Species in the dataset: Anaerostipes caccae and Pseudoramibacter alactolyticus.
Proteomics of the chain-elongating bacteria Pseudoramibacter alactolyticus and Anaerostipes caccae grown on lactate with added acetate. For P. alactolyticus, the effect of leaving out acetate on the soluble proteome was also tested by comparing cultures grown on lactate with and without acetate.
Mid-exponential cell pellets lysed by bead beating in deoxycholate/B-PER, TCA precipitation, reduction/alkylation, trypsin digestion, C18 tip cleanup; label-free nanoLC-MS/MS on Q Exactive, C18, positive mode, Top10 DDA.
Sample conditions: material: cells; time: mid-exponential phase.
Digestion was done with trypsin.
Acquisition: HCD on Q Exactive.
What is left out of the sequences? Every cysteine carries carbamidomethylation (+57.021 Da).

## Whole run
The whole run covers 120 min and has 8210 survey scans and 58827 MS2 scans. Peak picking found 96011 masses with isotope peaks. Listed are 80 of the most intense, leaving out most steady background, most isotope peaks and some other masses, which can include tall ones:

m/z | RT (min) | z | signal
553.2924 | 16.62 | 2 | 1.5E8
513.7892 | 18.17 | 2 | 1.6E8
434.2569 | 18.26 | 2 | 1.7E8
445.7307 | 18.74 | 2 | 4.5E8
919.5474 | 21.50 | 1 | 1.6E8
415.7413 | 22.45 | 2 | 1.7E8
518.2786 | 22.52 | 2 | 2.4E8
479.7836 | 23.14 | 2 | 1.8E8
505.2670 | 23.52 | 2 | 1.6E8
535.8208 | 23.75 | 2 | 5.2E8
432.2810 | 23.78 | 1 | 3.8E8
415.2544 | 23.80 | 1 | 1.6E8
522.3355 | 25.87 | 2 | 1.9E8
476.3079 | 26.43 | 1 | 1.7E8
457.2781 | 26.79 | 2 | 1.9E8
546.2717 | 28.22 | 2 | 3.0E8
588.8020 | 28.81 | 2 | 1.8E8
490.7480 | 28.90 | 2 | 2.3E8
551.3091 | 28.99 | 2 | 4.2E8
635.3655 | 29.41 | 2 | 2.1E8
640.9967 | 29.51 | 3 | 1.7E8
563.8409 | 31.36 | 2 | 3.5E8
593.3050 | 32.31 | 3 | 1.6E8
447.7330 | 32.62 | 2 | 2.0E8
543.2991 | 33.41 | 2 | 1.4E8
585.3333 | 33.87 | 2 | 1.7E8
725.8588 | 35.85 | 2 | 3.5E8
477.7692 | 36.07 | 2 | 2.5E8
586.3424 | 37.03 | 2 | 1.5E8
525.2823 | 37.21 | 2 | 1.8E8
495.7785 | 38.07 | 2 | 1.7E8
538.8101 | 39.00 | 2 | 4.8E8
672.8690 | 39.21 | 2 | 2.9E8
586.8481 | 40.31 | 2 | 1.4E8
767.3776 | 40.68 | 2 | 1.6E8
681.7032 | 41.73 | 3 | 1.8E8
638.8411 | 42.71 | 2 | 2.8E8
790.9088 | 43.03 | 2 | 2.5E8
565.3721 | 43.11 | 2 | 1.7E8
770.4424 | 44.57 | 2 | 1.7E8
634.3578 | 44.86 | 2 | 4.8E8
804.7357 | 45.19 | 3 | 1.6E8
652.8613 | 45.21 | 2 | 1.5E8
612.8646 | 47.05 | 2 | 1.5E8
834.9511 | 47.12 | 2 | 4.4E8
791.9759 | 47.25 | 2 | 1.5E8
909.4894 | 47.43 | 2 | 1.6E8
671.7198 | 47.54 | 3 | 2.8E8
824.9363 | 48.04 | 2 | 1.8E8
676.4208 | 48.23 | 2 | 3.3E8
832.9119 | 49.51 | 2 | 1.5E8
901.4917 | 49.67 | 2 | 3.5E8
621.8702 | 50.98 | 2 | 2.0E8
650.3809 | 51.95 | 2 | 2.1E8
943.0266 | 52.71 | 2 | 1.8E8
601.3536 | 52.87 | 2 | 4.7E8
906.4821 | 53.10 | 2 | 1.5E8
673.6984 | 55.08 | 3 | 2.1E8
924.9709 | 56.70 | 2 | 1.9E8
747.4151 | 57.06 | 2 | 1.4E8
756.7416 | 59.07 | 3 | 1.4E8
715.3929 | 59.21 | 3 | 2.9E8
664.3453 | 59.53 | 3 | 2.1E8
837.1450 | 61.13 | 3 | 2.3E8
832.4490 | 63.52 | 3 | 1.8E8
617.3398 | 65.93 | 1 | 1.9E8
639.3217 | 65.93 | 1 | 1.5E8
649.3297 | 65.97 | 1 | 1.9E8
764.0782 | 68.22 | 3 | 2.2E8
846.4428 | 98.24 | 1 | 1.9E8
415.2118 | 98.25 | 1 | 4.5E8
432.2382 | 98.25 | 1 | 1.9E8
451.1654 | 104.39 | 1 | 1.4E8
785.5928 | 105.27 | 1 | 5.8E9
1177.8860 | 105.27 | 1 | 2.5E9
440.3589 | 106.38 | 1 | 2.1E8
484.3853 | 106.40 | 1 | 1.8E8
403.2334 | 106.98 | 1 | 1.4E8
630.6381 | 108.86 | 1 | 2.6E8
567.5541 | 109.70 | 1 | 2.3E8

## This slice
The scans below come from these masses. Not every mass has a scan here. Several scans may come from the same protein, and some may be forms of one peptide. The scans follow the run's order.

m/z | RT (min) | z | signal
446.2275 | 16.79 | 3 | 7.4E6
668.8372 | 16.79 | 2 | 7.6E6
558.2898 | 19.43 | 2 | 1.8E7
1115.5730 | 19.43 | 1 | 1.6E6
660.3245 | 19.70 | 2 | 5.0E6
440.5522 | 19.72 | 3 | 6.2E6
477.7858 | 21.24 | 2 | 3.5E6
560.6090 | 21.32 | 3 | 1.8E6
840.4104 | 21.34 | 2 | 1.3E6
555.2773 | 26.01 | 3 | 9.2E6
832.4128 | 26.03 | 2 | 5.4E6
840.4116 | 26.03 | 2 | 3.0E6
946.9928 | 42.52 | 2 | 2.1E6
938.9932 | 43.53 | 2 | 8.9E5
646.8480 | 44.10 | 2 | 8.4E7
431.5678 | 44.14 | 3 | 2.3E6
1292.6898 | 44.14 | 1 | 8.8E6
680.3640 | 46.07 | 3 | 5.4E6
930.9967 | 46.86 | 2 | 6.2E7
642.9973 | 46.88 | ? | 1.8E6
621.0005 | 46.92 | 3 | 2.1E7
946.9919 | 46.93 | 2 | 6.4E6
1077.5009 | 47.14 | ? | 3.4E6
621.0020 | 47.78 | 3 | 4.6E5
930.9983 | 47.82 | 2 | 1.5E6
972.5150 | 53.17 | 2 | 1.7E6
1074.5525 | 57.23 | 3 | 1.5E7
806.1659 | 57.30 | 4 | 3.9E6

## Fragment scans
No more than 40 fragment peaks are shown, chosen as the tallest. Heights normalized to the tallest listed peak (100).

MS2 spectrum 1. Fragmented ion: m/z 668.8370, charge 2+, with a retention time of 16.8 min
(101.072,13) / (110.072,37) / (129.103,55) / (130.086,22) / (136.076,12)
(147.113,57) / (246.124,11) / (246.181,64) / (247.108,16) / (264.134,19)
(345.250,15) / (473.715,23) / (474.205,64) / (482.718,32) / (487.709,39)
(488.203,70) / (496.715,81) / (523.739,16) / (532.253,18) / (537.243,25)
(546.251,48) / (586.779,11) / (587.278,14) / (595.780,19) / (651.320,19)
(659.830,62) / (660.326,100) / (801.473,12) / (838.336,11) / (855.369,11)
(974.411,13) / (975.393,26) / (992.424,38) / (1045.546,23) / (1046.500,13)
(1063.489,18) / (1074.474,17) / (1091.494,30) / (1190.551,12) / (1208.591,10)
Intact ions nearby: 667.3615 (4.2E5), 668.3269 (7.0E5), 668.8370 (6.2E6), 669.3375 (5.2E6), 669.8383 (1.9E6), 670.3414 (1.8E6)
Possible identities:
  QYEDRYHVVK: high
Fragment annotation: p-NH3++ = 660.326, b7++ = 496.715, b7-NH3++ = 488.203, y2 = 246.181, p-H2O++ = 659.830, y1 = 147.113, y1-H2O = 129.103, b8++ = 546.251, b7-H2O++ = 487.709, b7 = 992.424, H immonium = 110.072, b8 = 1091.494, b7-NH3 = 975.393, b8-H2O++ = 537.243, y8 = 1045.546, y1-NH3 = 130.086, a2 = 264.134, b9++ = 595.780, b8-NH3 = 1074.474, y3 = 345.250, b9-NH3++ = 587.278, a1 = 101.072, b7-H2O = 974.411, y6 = 801.473, Y immonium = 136.076, b9 = 1190.551, b6-NH3 = 838.336, b6 = 855.369, b9-H2O++ = 586.779, y9 = 1208.591

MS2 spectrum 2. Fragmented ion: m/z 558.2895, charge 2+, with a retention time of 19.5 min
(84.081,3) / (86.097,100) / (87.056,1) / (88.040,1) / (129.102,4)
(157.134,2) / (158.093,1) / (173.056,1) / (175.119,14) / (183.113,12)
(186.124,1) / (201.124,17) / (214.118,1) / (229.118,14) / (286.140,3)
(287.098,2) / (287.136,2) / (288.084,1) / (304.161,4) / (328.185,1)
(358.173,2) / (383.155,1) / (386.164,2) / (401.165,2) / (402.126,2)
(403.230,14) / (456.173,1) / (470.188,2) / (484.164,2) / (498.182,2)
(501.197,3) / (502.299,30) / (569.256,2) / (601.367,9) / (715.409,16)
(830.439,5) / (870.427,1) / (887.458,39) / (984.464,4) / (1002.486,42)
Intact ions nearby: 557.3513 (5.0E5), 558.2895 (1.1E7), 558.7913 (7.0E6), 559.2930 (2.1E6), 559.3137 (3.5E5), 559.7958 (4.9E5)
Possible identities:
  IDGDNVVVER: high
Fragment annotation: L/I immonium = 86.097, y9 = 1002.486, y8 = 887.458, y4 = 502.299, a2 = 201.124, y6 = 715.409, b2 = 229.118, y3 = 403.230, y1 = 175.119, y5 = 601.367, y7 = 830.439, y2 = 304.161, b3 = 286.140, internal GDN = 287.098, y2-NH3 = 287.136, b4 = 401.165, b5-NH3 = 498.182, internal DGDN = 402.126, internal DGD = 288.084, N immonium = 87.056, internal DG = 173.056, b4-H2O = 383.155, D immonium = 88.040, internal NV-CO = 186.124, internal VVE = 328.185, internal NV = 214.118, y8-NH3 = 870.427, y1-NH3 = 158.093

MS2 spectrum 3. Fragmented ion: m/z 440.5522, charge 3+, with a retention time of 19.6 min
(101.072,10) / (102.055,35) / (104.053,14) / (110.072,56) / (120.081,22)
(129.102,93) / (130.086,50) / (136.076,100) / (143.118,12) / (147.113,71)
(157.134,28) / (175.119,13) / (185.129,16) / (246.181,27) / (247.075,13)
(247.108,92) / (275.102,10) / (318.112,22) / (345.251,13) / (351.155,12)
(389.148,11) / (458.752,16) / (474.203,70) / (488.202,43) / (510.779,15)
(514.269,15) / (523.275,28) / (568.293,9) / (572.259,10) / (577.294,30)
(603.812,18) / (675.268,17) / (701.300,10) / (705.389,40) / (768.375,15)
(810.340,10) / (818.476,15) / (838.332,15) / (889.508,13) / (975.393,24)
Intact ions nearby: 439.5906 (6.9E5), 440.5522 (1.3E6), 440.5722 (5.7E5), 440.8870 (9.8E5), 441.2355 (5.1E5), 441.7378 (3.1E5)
Compared with scan 1, this peptide measures about 17.02 Da lighter. Shared peaks include that scan's y1, y2 and y3. Shifted by that mass, divided by the ion's charge: scan 1's b6 to 838.332, b7 to 975.393, b7++ to 488.202.
Possible identities:
  (pyro)-QYEDRYHVVK: high
Fragment annotation: Y immonium = 136.076, y1-H2O = 129.102, a2 = 247.108, y1 = 147.113, H immonium = 110.072, y1-NH3 = 130.086, b7++ = 488.202, E immonium = 102.055, y8++ = 523.275, y2 = 246.181, b7 = 975.393, b5 = 675.268, y7++ = 458.752, b6 = 838.332, y8-H2O++ = 514.269, y3 = 345.251, Q immonium = 101.072, a6 = 810.340, internal DRYH = 572.259, b2 = 275.102
Probable co-eluting peptide: IADMAIKTETAR/3 at m/z 440.57, with y1 = 175.119, b2 = 185.129, y5 = 577.294, y6 = 705.389, y7 = 818.476, y8 = 889.508

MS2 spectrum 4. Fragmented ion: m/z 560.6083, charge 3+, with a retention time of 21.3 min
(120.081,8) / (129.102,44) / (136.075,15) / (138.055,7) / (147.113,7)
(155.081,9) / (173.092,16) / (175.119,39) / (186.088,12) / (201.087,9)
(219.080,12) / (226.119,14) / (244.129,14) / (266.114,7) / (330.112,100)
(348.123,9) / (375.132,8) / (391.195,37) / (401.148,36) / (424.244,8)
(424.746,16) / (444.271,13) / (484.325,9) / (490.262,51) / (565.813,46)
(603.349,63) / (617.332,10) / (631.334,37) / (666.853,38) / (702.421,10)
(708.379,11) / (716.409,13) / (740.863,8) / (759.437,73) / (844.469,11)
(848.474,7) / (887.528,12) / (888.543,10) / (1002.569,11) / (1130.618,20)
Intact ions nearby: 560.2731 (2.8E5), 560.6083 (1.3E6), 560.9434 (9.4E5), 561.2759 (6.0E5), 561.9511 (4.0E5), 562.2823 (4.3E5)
Possible identities:
  EAM(ox)AMGADKGVLVTDR: high
Fragment annotation: b3-H2O = 330.112, y7 = 759.437, y5 = 603.349, y4 = 490.262, y11++ = 565.813, y1 = 175.119, y13++ = 666.853, y3 = 391.195, y12++ = 631.334, b4-H2O = 401.148, y11 = 1130.618, a2 = 173.092, internal DK = 244.129, y8++ = 444.271, y8 = 887.528, internal AM(ox) = 219.080, y9 = 1002.569, y6 = 702.421, b2 = 201.087, b3 = 348.123, internal MGAD = 375.132

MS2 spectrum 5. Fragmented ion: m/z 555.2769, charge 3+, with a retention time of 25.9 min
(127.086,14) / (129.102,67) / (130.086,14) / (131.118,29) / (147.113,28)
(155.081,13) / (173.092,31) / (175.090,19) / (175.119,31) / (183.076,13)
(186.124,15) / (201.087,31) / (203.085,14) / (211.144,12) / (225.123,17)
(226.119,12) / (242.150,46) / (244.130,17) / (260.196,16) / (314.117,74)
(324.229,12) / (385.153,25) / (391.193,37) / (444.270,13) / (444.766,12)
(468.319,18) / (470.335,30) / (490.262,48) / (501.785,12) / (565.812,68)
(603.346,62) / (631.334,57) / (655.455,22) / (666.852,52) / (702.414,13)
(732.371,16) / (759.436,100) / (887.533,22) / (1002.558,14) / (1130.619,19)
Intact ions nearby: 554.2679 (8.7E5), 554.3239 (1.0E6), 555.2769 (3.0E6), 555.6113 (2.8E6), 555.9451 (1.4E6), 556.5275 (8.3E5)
Against scan 4, the neutral mass is about 15.99 Da lighter. Recurring here: that scan's y7, y8, y8++, y9, y11, y11++, y12++ and y13++.
Possible identities:
  EAMAMGADKGVLVTDR: high
Fragment annotation: y7 = 759.436, b3-H2O = 314.117, y11++ = 565.812, y5 = 603.346, y12++ = 631.334, y13++ = 666.852, y4 = 490.262, y3 = 391.193, a2 = 173.092, b2 = 201.087, y1 = 175.119, b4-H2O = 385.153, y8 = 887.533, internal AM-CO = 175.090, y11 = 1130.619, internal DK = 244.130, y14++ = 732.371, internal KG = 186.124, internal AM = 203.085, y9 = 1002.558, b2-H2O = 183.076, y8++ = 444.270, y6 = 702.414, y9++ = 501.785

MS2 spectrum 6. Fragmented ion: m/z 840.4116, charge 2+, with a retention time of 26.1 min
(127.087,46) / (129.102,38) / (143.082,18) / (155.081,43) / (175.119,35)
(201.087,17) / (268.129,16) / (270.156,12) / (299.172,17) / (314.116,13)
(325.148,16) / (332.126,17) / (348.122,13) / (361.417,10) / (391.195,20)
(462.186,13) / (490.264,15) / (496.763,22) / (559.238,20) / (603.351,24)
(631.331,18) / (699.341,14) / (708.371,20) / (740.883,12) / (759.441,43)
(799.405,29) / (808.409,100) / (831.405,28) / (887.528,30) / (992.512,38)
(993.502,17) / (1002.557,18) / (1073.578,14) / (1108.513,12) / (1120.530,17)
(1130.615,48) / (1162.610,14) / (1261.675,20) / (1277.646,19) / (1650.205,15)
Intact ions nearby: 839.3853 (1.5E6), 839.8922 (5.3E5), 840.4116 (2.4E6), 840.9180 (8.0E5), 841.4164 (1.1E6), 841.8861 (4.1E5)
Same neutral mass as scan 4, in a different charge state, but 5 min later. A modification may sit on another residue here, which would move the fragments between the two sites. Recurring here: scan 4's y1, y3, y4, y5, y7, y8, y9 and y11.
Possible identities:
  EAMAM(ox)GADKGVLVTDR: fairly high
Fragment annotation: p-CH4SO++ = 808.409, y11 = 1130.615, y7 = 759.441, y1 = 175.119, y8 = 887.528, p-H2O++ = 831.405, y5 = 603.351, y3 = 391.195, y12 = 1277.646, y9 = 1002.557, b2 = 201.087, b3 = 332.126, y4 = 490.264, y10 = 1073.578, b3-H2O = 314.116

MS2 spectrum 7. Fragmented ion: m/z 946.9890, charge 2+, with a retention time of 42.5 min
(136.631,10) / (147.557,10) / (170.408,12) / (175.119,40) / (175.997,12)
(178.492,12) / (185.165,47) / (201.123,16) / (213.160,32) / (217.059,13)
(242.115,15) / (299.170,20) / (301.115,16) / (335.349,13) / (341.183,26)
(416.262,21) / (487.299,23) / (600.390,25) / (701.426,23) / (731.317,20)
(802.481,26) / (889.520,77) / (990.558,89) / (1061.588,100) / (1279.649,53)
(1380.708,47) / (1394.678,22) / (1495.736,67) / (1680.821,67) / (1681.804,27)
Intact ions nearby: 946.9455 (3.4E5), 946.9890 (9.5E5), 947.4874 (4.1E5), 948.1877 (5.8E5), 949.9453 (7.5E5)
Possible identities:
  VLGGADTW(diox)ATSTTLAGAIR: fairly high
Fragment annotation: y11 = 1061.588, y10 = 990.558, y9 = 889.520, y17 = 1680.821, y14 = 1495.736, y12 = 1279.649, y13 = 1380.708, a2 = 185.165, y1 = 175.119, b2 = 213.160, y8 = 802.481, y6 = 600.390, y7 = 701.426, y5 = 487.299, y4 = 416.262, internal LGGA = 299.170, internal GGAD = 301.115

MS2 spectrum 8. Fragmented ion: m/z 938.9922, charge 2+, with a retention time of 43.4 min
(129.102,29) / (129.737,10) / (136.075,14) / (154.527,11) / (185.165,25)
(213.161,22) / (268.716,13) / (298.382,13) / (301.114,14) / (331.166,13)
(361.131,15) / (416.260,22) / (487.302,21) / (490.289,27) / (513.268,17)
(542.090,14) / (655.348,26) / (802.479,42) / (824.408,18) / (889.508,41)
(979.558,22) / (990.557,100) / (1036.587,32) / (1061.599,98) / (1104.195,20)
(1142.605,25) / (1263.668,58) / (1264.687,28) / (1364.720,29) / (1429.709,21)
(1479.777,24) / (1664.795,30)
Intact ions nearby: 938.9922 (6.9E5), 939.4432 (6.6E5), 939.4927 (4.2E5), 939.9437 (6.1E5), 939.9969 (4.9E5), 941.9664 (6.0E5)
Against scan 7, the neutral mass is about 15.99 Da lighter. The peaks in common include that scan's b2, y4, y5, y8, y9, y10 and y11. Moved by the same mass: that scan's y12 to 1263.668, y13 to 1364.720, y17 to 1664.795.
Possible identities:
  VLGGADTW(ox)ATSTTLAGAIR: fairly high
Fragment annotation: y10 = 990.557, y11 = 1061.599, y12 = 1263.668, y8 = 802.479, y9 = 889.508, y17 = 1664.795, y13 = 1364.720, a2 = 185.165, y4 = 416.260, b2 = 213.161, y5 = 487.302, y17-NH3++ = 824.408, b6 = 513.268, internal GGAD = 301.114

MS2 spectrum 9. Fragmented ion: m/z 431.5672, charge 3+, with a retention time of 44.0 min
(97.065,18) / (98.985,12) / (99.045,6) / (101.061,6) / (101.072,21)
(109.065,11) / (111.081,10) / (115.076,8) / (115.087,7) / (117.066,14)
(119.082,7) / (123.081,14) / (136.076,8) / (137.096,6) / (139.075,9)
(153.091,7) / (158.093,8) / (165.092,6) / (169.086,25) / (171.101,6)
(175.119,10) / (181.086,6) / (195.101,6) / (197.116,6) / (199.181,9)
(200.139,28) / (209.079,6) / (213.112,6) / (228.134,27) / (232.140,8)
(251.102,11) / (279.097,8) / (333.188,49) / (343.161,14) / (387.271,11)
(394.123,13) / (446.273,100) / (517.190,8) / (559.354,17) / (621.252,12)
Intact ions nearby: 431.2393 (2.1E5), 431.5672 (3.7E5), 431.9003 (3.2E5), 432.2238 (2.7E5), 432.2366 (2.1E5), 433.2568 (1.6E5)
Possible identities:
  NLDYDLIITGR: high
Fragment annotation: y4 = 446.273, y3 = 333.188, a2 = 200.139, b2 = 228.134, y5 = 559.354, b3 = 343.161, internal DYD = 394.123, b5 = 621.252, internal DY-CO = 251.102, y1 = 175.119, Y immonium = 136.076, y1-NH3 = 158.093, internal DY = 279.097, y2 = 232.140

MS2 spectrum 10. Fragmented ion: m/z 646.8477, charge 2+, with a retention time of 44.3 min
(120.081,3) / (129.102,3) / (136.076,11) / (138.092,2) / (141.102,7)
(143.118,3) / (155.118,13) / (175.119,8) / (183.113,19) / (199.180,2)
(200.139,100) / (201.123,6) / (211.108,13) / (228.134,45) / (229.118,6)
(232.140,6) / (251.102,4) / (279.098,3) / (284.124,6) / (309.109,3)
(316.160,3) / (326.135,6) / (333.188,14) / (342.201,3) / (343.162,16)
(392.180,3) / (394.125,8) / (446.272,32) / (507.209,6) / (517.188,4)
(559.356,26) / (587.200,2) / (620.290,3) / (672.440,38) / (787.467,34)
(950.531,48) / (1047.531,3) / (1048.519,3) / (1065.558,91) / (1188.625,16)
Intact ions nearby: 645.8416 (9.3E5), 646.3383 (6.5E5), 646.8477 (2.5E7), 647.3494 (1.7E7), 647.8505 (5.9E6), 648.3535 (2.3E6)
Same neutral mass as scan 9, at another charge and at about the same time. The peaks in common include scan 9's b2, b3, y1, y2, y3, y4 and y5.
Possible identities:
  NLDYDLIITGR: high
Fragment annotation: a2 = 200.139, y9 = 1065.558, y8 = 950.531, b2 = 228.134, y6 = 672.440, y7 = 787.467, y4 = 446.272, y5 = 559.356, b3 = 343.162, y3 = 333.188, b2-NH3 = 211.108, Y immonium = 136.076, internal DYD = 394.125, y1 = 175.119, y2 = 232.140, internal LD = 229.118, internal LD-CO = 201.123, internal LDYD = 507.209, b3-NH3 = 326.135, internal DY-CO = 251.102, internal LDY = 392.180, internal DY = 279.098, y3-NH3 = 316.160, internal DLI = 342.201

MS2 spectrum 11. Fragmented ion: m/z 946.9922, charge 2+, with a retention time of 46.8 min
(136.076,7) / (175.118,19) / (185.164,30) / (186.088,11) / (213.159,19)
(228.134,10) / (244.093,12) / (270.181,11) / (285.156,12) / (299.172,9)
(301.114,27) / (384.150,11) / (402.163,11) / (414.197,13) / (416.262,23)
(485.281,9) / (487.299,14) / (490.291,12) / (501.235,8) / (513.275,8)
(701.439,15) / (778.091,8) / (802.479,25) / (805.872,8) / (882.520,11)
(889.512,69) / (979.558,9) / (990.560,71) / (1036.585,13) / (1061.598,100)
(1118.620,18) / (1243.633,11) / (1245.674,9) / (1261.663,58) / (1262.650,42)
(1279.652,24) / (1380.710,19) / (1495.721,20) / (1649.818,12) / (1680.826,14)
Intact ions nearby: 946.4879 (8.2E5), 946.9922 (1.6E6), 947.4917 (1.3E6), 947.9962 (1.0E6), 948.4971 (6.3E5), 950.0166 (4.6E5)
The same precursor as scan 7, but 4 min later. Recurring here: that scan's y8, y9, y10, y11, y12, y13, y14 and y17.
Possible identities:
  VLGGADTW(diox)ATSTTLAGAIR: fairly high
Fragment annotation: y11 = 1061.598, y10 = 990.560, y9 = 889.512, y12-H2O = 1261.663, y12-NH3 = 1262.650, a2 = 185.164, internal GGAD = 301.114, y8 = 802.479, y12 = 1279.652, y4 = 416.262, y14 = 1495.721, b2 = 213.159, y13 = 1380.710, y1 = 175.118, y7 = 701.439, y17 = 1680.826, y5 = 487.299, internal GAD = 244.093, internal GGA = 186.088, b3 = 270.181, internal LGG = 228.134, internal LGGA = 299.172, b6 = 513.275

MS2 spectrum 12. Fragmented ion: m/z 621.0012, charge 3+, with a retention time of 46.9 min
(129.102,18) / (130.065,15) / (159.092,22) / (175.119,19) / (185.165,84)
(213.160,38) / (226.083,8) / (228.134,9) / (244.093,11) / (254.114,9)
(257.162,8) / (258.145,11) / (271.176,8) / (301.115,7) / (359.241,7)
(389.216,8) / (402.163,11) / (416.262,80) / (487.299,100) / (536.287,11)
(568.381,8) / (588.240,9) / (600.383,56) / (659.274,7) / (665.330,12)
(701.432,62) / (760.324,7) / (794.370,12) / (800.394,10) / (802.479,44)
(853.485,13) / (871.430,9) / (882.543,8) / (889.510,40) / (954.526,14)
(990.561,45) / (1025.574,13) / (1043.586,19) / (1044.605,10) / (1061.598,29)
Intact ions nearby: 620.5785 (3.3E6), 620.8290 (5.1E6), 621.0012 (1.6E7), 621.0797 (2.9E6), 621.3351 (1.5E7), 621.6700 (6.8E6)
Relative to scan 8, the neutral mass is about 15.99 Da lighter. Recurring here: that scan's b2, y4, y5, y8, y9, y10 and y11.
Possible identities:
  VLGGADTWATSTTLAGAIR: high
Fragment annotation: y5 = 487.299, a2 = 185.165, y4 = 416.262, y7 = 701.432, y6 = 600.383, y10 = 990.561, y8 = 802.479, y9 = 889.510, b2 = 213.160, y11 = 1061.598, W immonium = 159.092, y1 = 175.119, y11-H2O = 1043.586, internal GAD = 244.093, b8 = 800.394, b9 = 871.430, internal LGG = 228.134, y2-NH3 = 271.176, y3 = 359.241, internal GGAD = 301.115

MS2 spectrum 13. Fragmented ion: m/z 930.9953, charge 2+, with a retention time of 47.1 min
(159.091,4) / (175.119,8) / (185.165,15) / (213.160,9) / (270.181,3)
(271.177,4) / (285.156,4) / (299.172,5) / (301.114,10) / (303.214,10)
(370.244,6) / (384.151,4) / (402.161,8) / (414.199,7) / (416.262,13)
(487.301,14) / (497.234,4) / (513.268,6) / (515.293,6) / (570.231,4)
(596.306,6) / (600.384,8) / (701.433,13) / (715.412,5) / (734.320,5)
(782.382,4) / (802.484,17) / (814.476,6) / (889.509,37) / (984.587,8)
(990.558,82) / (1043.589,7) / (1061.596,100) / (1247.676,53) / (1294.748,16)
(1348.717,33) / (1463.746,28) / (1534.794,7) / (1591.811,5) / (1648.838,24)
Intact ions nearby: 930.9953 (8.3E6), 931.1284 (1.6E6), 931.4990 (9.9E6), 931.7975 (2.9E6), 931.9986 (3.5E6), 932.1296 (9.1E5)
Same neutral mass as scan 12, at another charge and at about the same time. The peaks in common include scan 12's y4, y5, y6, y7, y8, y9, y10 and y11.
Possible identities:
  VLGGADTWATSTTLAGAIR: high
Fragment annotation: y11 = 1061.596, y10 = 990.558, y12 = 1247.676, y9 = 889.509, y13 = 1348.717, y14 = 1463.746, y17 = 1648.838, y8 = 802.484, a2 = 185.165, y5 = 487.301, y7 = 701.433, y4 = 416.262, internal GGAD = 301.114, b2 = 213.160, y1 = 175.119, y6 = 600.384, y15 = 1534.794, y11-H2O = 1043.589, b7-H2O = 596.306, b6 = 513.268, internal LGGA = 299.172, y16 = 1591.811, b8-H2O = 782.382, W immonium = 159.091, y2-NH3 = 271.177, b3 = 270.181

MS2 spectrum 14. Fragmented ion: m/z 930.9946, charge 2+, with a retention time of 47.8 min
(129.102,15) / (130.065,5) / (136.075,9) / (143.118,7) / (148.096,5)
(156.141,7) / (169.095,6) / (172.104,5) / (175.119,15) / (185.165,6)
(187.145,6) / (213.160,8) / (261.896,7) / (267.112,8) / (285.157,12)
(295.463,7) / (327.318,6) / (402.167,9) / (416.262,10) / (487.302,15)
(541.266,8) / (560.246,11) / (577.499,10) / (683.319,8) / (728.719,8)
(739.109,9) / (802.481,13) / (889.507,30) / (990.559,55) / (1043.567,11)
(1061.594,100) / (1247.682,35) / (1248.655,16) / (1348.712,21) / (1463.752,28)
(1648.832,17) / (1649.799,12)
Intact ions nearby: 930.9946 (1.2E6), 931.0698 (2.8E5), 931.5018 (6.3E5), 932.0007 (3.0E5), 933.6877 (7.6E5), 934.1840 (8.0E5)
The same precursor as scan 13. The peaks in common include scan 13's y8, y9, y10, y11, y12, y13, y14 and y17.
Possible identities:
  VLGGADTWATSTTLAGAIR: high
Fragment annotation: y11 = 1061.594, y10 = 990.559, y12 = 1247.682, y9 = 889.507, y14 = 1463.752, y13 = 1348.712, y17 = 1648.832, y1 = 175.119, y5 = 487.302, y8 = 802.481, y4 = 416.262, b2 = 213.160, a2 = 185.165

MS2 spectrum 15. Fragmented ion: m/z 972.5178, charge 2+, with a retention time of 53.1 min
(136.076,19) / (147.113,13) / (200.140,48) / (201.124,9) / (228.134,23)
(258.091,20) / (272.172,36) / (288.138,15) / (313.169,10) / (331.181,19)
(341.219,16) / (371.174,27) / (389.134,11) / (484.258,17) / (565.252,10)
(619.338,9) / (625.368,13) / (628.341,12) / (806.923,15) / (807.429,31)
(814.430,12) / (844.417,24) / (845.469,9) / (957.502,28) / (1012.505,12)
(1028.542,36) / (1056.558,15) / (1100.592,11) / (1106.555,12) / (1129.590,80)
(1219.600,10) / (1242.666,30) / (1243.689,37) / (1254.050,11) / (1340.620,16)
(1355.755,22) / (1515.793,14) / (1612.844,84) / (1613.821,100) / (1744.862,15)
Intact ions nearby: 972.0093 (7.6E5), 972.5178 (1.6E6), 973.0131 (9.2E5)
Possible identities:
  AKMPCLITALSELNEPR picked at isotope +1: high
Fragment annotation: y14 = 1612.844, y10 = 1129.590, b2 = 200.140, y2 = 272.172, y9 = 1028.542, y14++ 13C = 807.429, y11 = 1242.666, y8 = 957.502, internal PCL = 371.174, y7 = 844.417, internal LN = 228.134, y12 = 1355.755, internal PC = 258.091, b3 = 331.181, internal PCLI = 484.258, y14++ = 806.923, y13 = 1515.793, y5 = 628.341, b7 = 814.430, internal MPC = 389.134, b3-H2O = 313.169, internal LS = 201.124

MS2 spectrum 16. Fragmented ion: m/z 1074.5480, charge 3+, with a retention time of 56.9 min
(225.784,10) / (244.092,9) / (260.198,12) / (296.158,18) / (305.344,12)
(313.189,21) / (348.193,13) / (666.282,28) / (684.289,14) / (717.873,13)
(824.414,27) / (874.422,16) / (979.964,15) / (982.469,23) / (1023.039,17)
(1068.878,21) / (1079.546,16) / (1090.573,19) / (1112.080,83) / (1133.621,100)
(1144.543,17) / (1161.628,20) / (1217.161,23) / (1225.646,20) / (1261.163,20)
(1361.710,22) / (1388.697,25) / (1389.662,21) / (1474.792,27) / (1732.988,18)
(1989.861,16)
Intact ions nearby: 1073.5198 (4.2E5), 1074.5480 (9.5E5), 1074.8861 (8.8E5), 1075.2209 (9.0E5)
Possible identities:
  QAIDGDTAQVGPQISEHLDIPVISYAQDIK: fairly high
Fragment annotation: y10 = 1133.621, y20++ = 1112.080, y13 = 1474.792, y7 = 824.414, y26-H2O++ = 1388.697, y22-NH3++ = 1217.161, y12 = 1361.710, p-NH3+++ = 1068.878, b3 = 313.189, y21++ = 1161.628, y23++ = 1261.163, y22++ = 1225.646, b3-NH3 = 296.158, b17++ = 874.422, b19-NH3++ = 979.964, b7-NH3 = 684.289, y2 = 260.198, internal QD = 244.092

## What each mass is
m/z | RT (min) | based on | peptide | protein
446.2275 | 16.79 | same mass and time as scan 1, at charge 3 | QYEDRYHVVK | Electron transfer flavoprotein small subunit (B0M9N0)
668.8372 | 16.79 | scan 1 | QYEDRYHVVK | Electron transfer flavoprotein small subunit (B0M9N0)
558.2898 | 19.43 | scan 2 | IDGDNVVVER | Electron transfer flavoprotein small subunit (B0M9N0)
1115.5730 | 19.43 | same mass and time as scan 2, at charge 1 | IDGDNVVVER | Electron transfer flavoprotein small subunit (B0M9N0)
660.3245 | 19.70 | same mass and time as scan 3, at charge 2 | (pyro)-QYEDRYHVVK | Electron transfer flavoprotein small subunit (B0M9N0)
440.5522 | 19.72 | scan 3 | (pyro)-QYEDRYHVVK | Electron transfer flavoprotein small subunit (B0M9N0)
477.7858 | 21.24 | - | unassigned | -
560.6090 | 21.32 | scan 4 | EAM(ox)AMGADKGVLVTDR | Electron transfer flavoprotein small subunit (B0M9N0)
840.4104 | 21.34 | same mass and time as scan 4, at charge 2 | EAM(ox)AMGADKGVLVTDR | Electron transfer flavoprotein small subunit (B0M9N0)
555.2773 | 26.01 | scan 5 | EAMAMGADKGVLVTDR | Electron transfer flavoprotein small subunit (B0M9N0)
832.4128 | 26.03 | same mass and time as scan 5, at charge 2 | EAMAMGADKGVLVTDR | Electron transfer flavoprotein small subunit (B0M9N0)
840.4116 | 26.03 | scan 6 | EAMAM(ox)GADKGVLVTDR | Electron transfer flavoprotein small subunit (B0M9N0)
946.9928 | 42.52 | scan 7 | VLGGADTW(diox)ATSTTLAGAIR | Electron transfer flavoprotein small subunit (B0M9N0)
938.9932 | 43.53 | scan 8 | VLGGADTW(ox)ATSTTLAGAIR | Electron transfer flavoprotein small subunit (B0M9N0)
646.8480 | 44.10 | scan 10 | NLDYDLIITGR | Electron transfer flavoprotein small subunit (B0M9N0)
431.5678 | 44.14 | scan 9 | NLDYDLIITGR | Electron transfer flavoprotein small subunit (B0M9N0)
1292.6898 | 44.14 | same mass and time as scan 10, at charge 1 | NLDYDLIITGR | Electron transfer flavoprotein small subunit (B0M9N0)
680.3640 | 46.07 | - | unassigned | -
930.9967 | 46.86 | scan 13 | VLGGADTWATSTTLAGAIR | Electron transfer flavoprotein small subunit (B0M9N0)
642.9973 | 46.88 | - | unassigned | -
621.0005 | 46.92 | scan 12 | VLGGADTWATSTTLAGAIR | Electron transfer flavoprotein small subunit (B0M9N0)
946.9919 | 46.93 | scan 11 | VLGGADTW(diox)ATSTTLAGAIR | Electron transfer flavoprotein small subunit (B0M9N0)
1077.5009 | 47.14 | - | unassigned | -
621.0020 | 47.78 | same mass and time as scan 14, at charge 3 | VLGGADTWATSTTLAGAIR | Electron transfer flavoprotein small subunit (B0M9N0)
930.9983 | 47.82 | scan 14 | VLGGADTWATSTTLAGAIR | Electron transfer flavoprotein small subunit (B0M9N0)
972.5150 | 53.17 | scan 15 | AKMPCLITALSELNEPR picked at isotope +1 | Electron transfer flavoprotein small subunit (B0M9N0)
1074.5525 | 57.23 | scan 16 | QAIDGDTAQVGPQISEHLDIPVISYAQDIK | Electron transfer flavoprotein small subunit (B0M9N0)
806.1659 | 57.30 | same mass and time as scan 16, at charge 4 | QAIDGDTAQVGPQISEHLDIPVISYAQDIK | Electron transfer flavoprotein small subunit (B0M9N0)

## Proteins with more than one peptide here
- Scans 1, 2, 3, 4, 5, 6, 7, 8, 9, 10, 11, 12, 13, 14, 15 and 16: 7 peptides of Electron transfer flavoprotein small subunit (ANACAC_00252, B0M9N0, Anaerostipes caccae). These scans cover residues 72-184 of its 260 residues.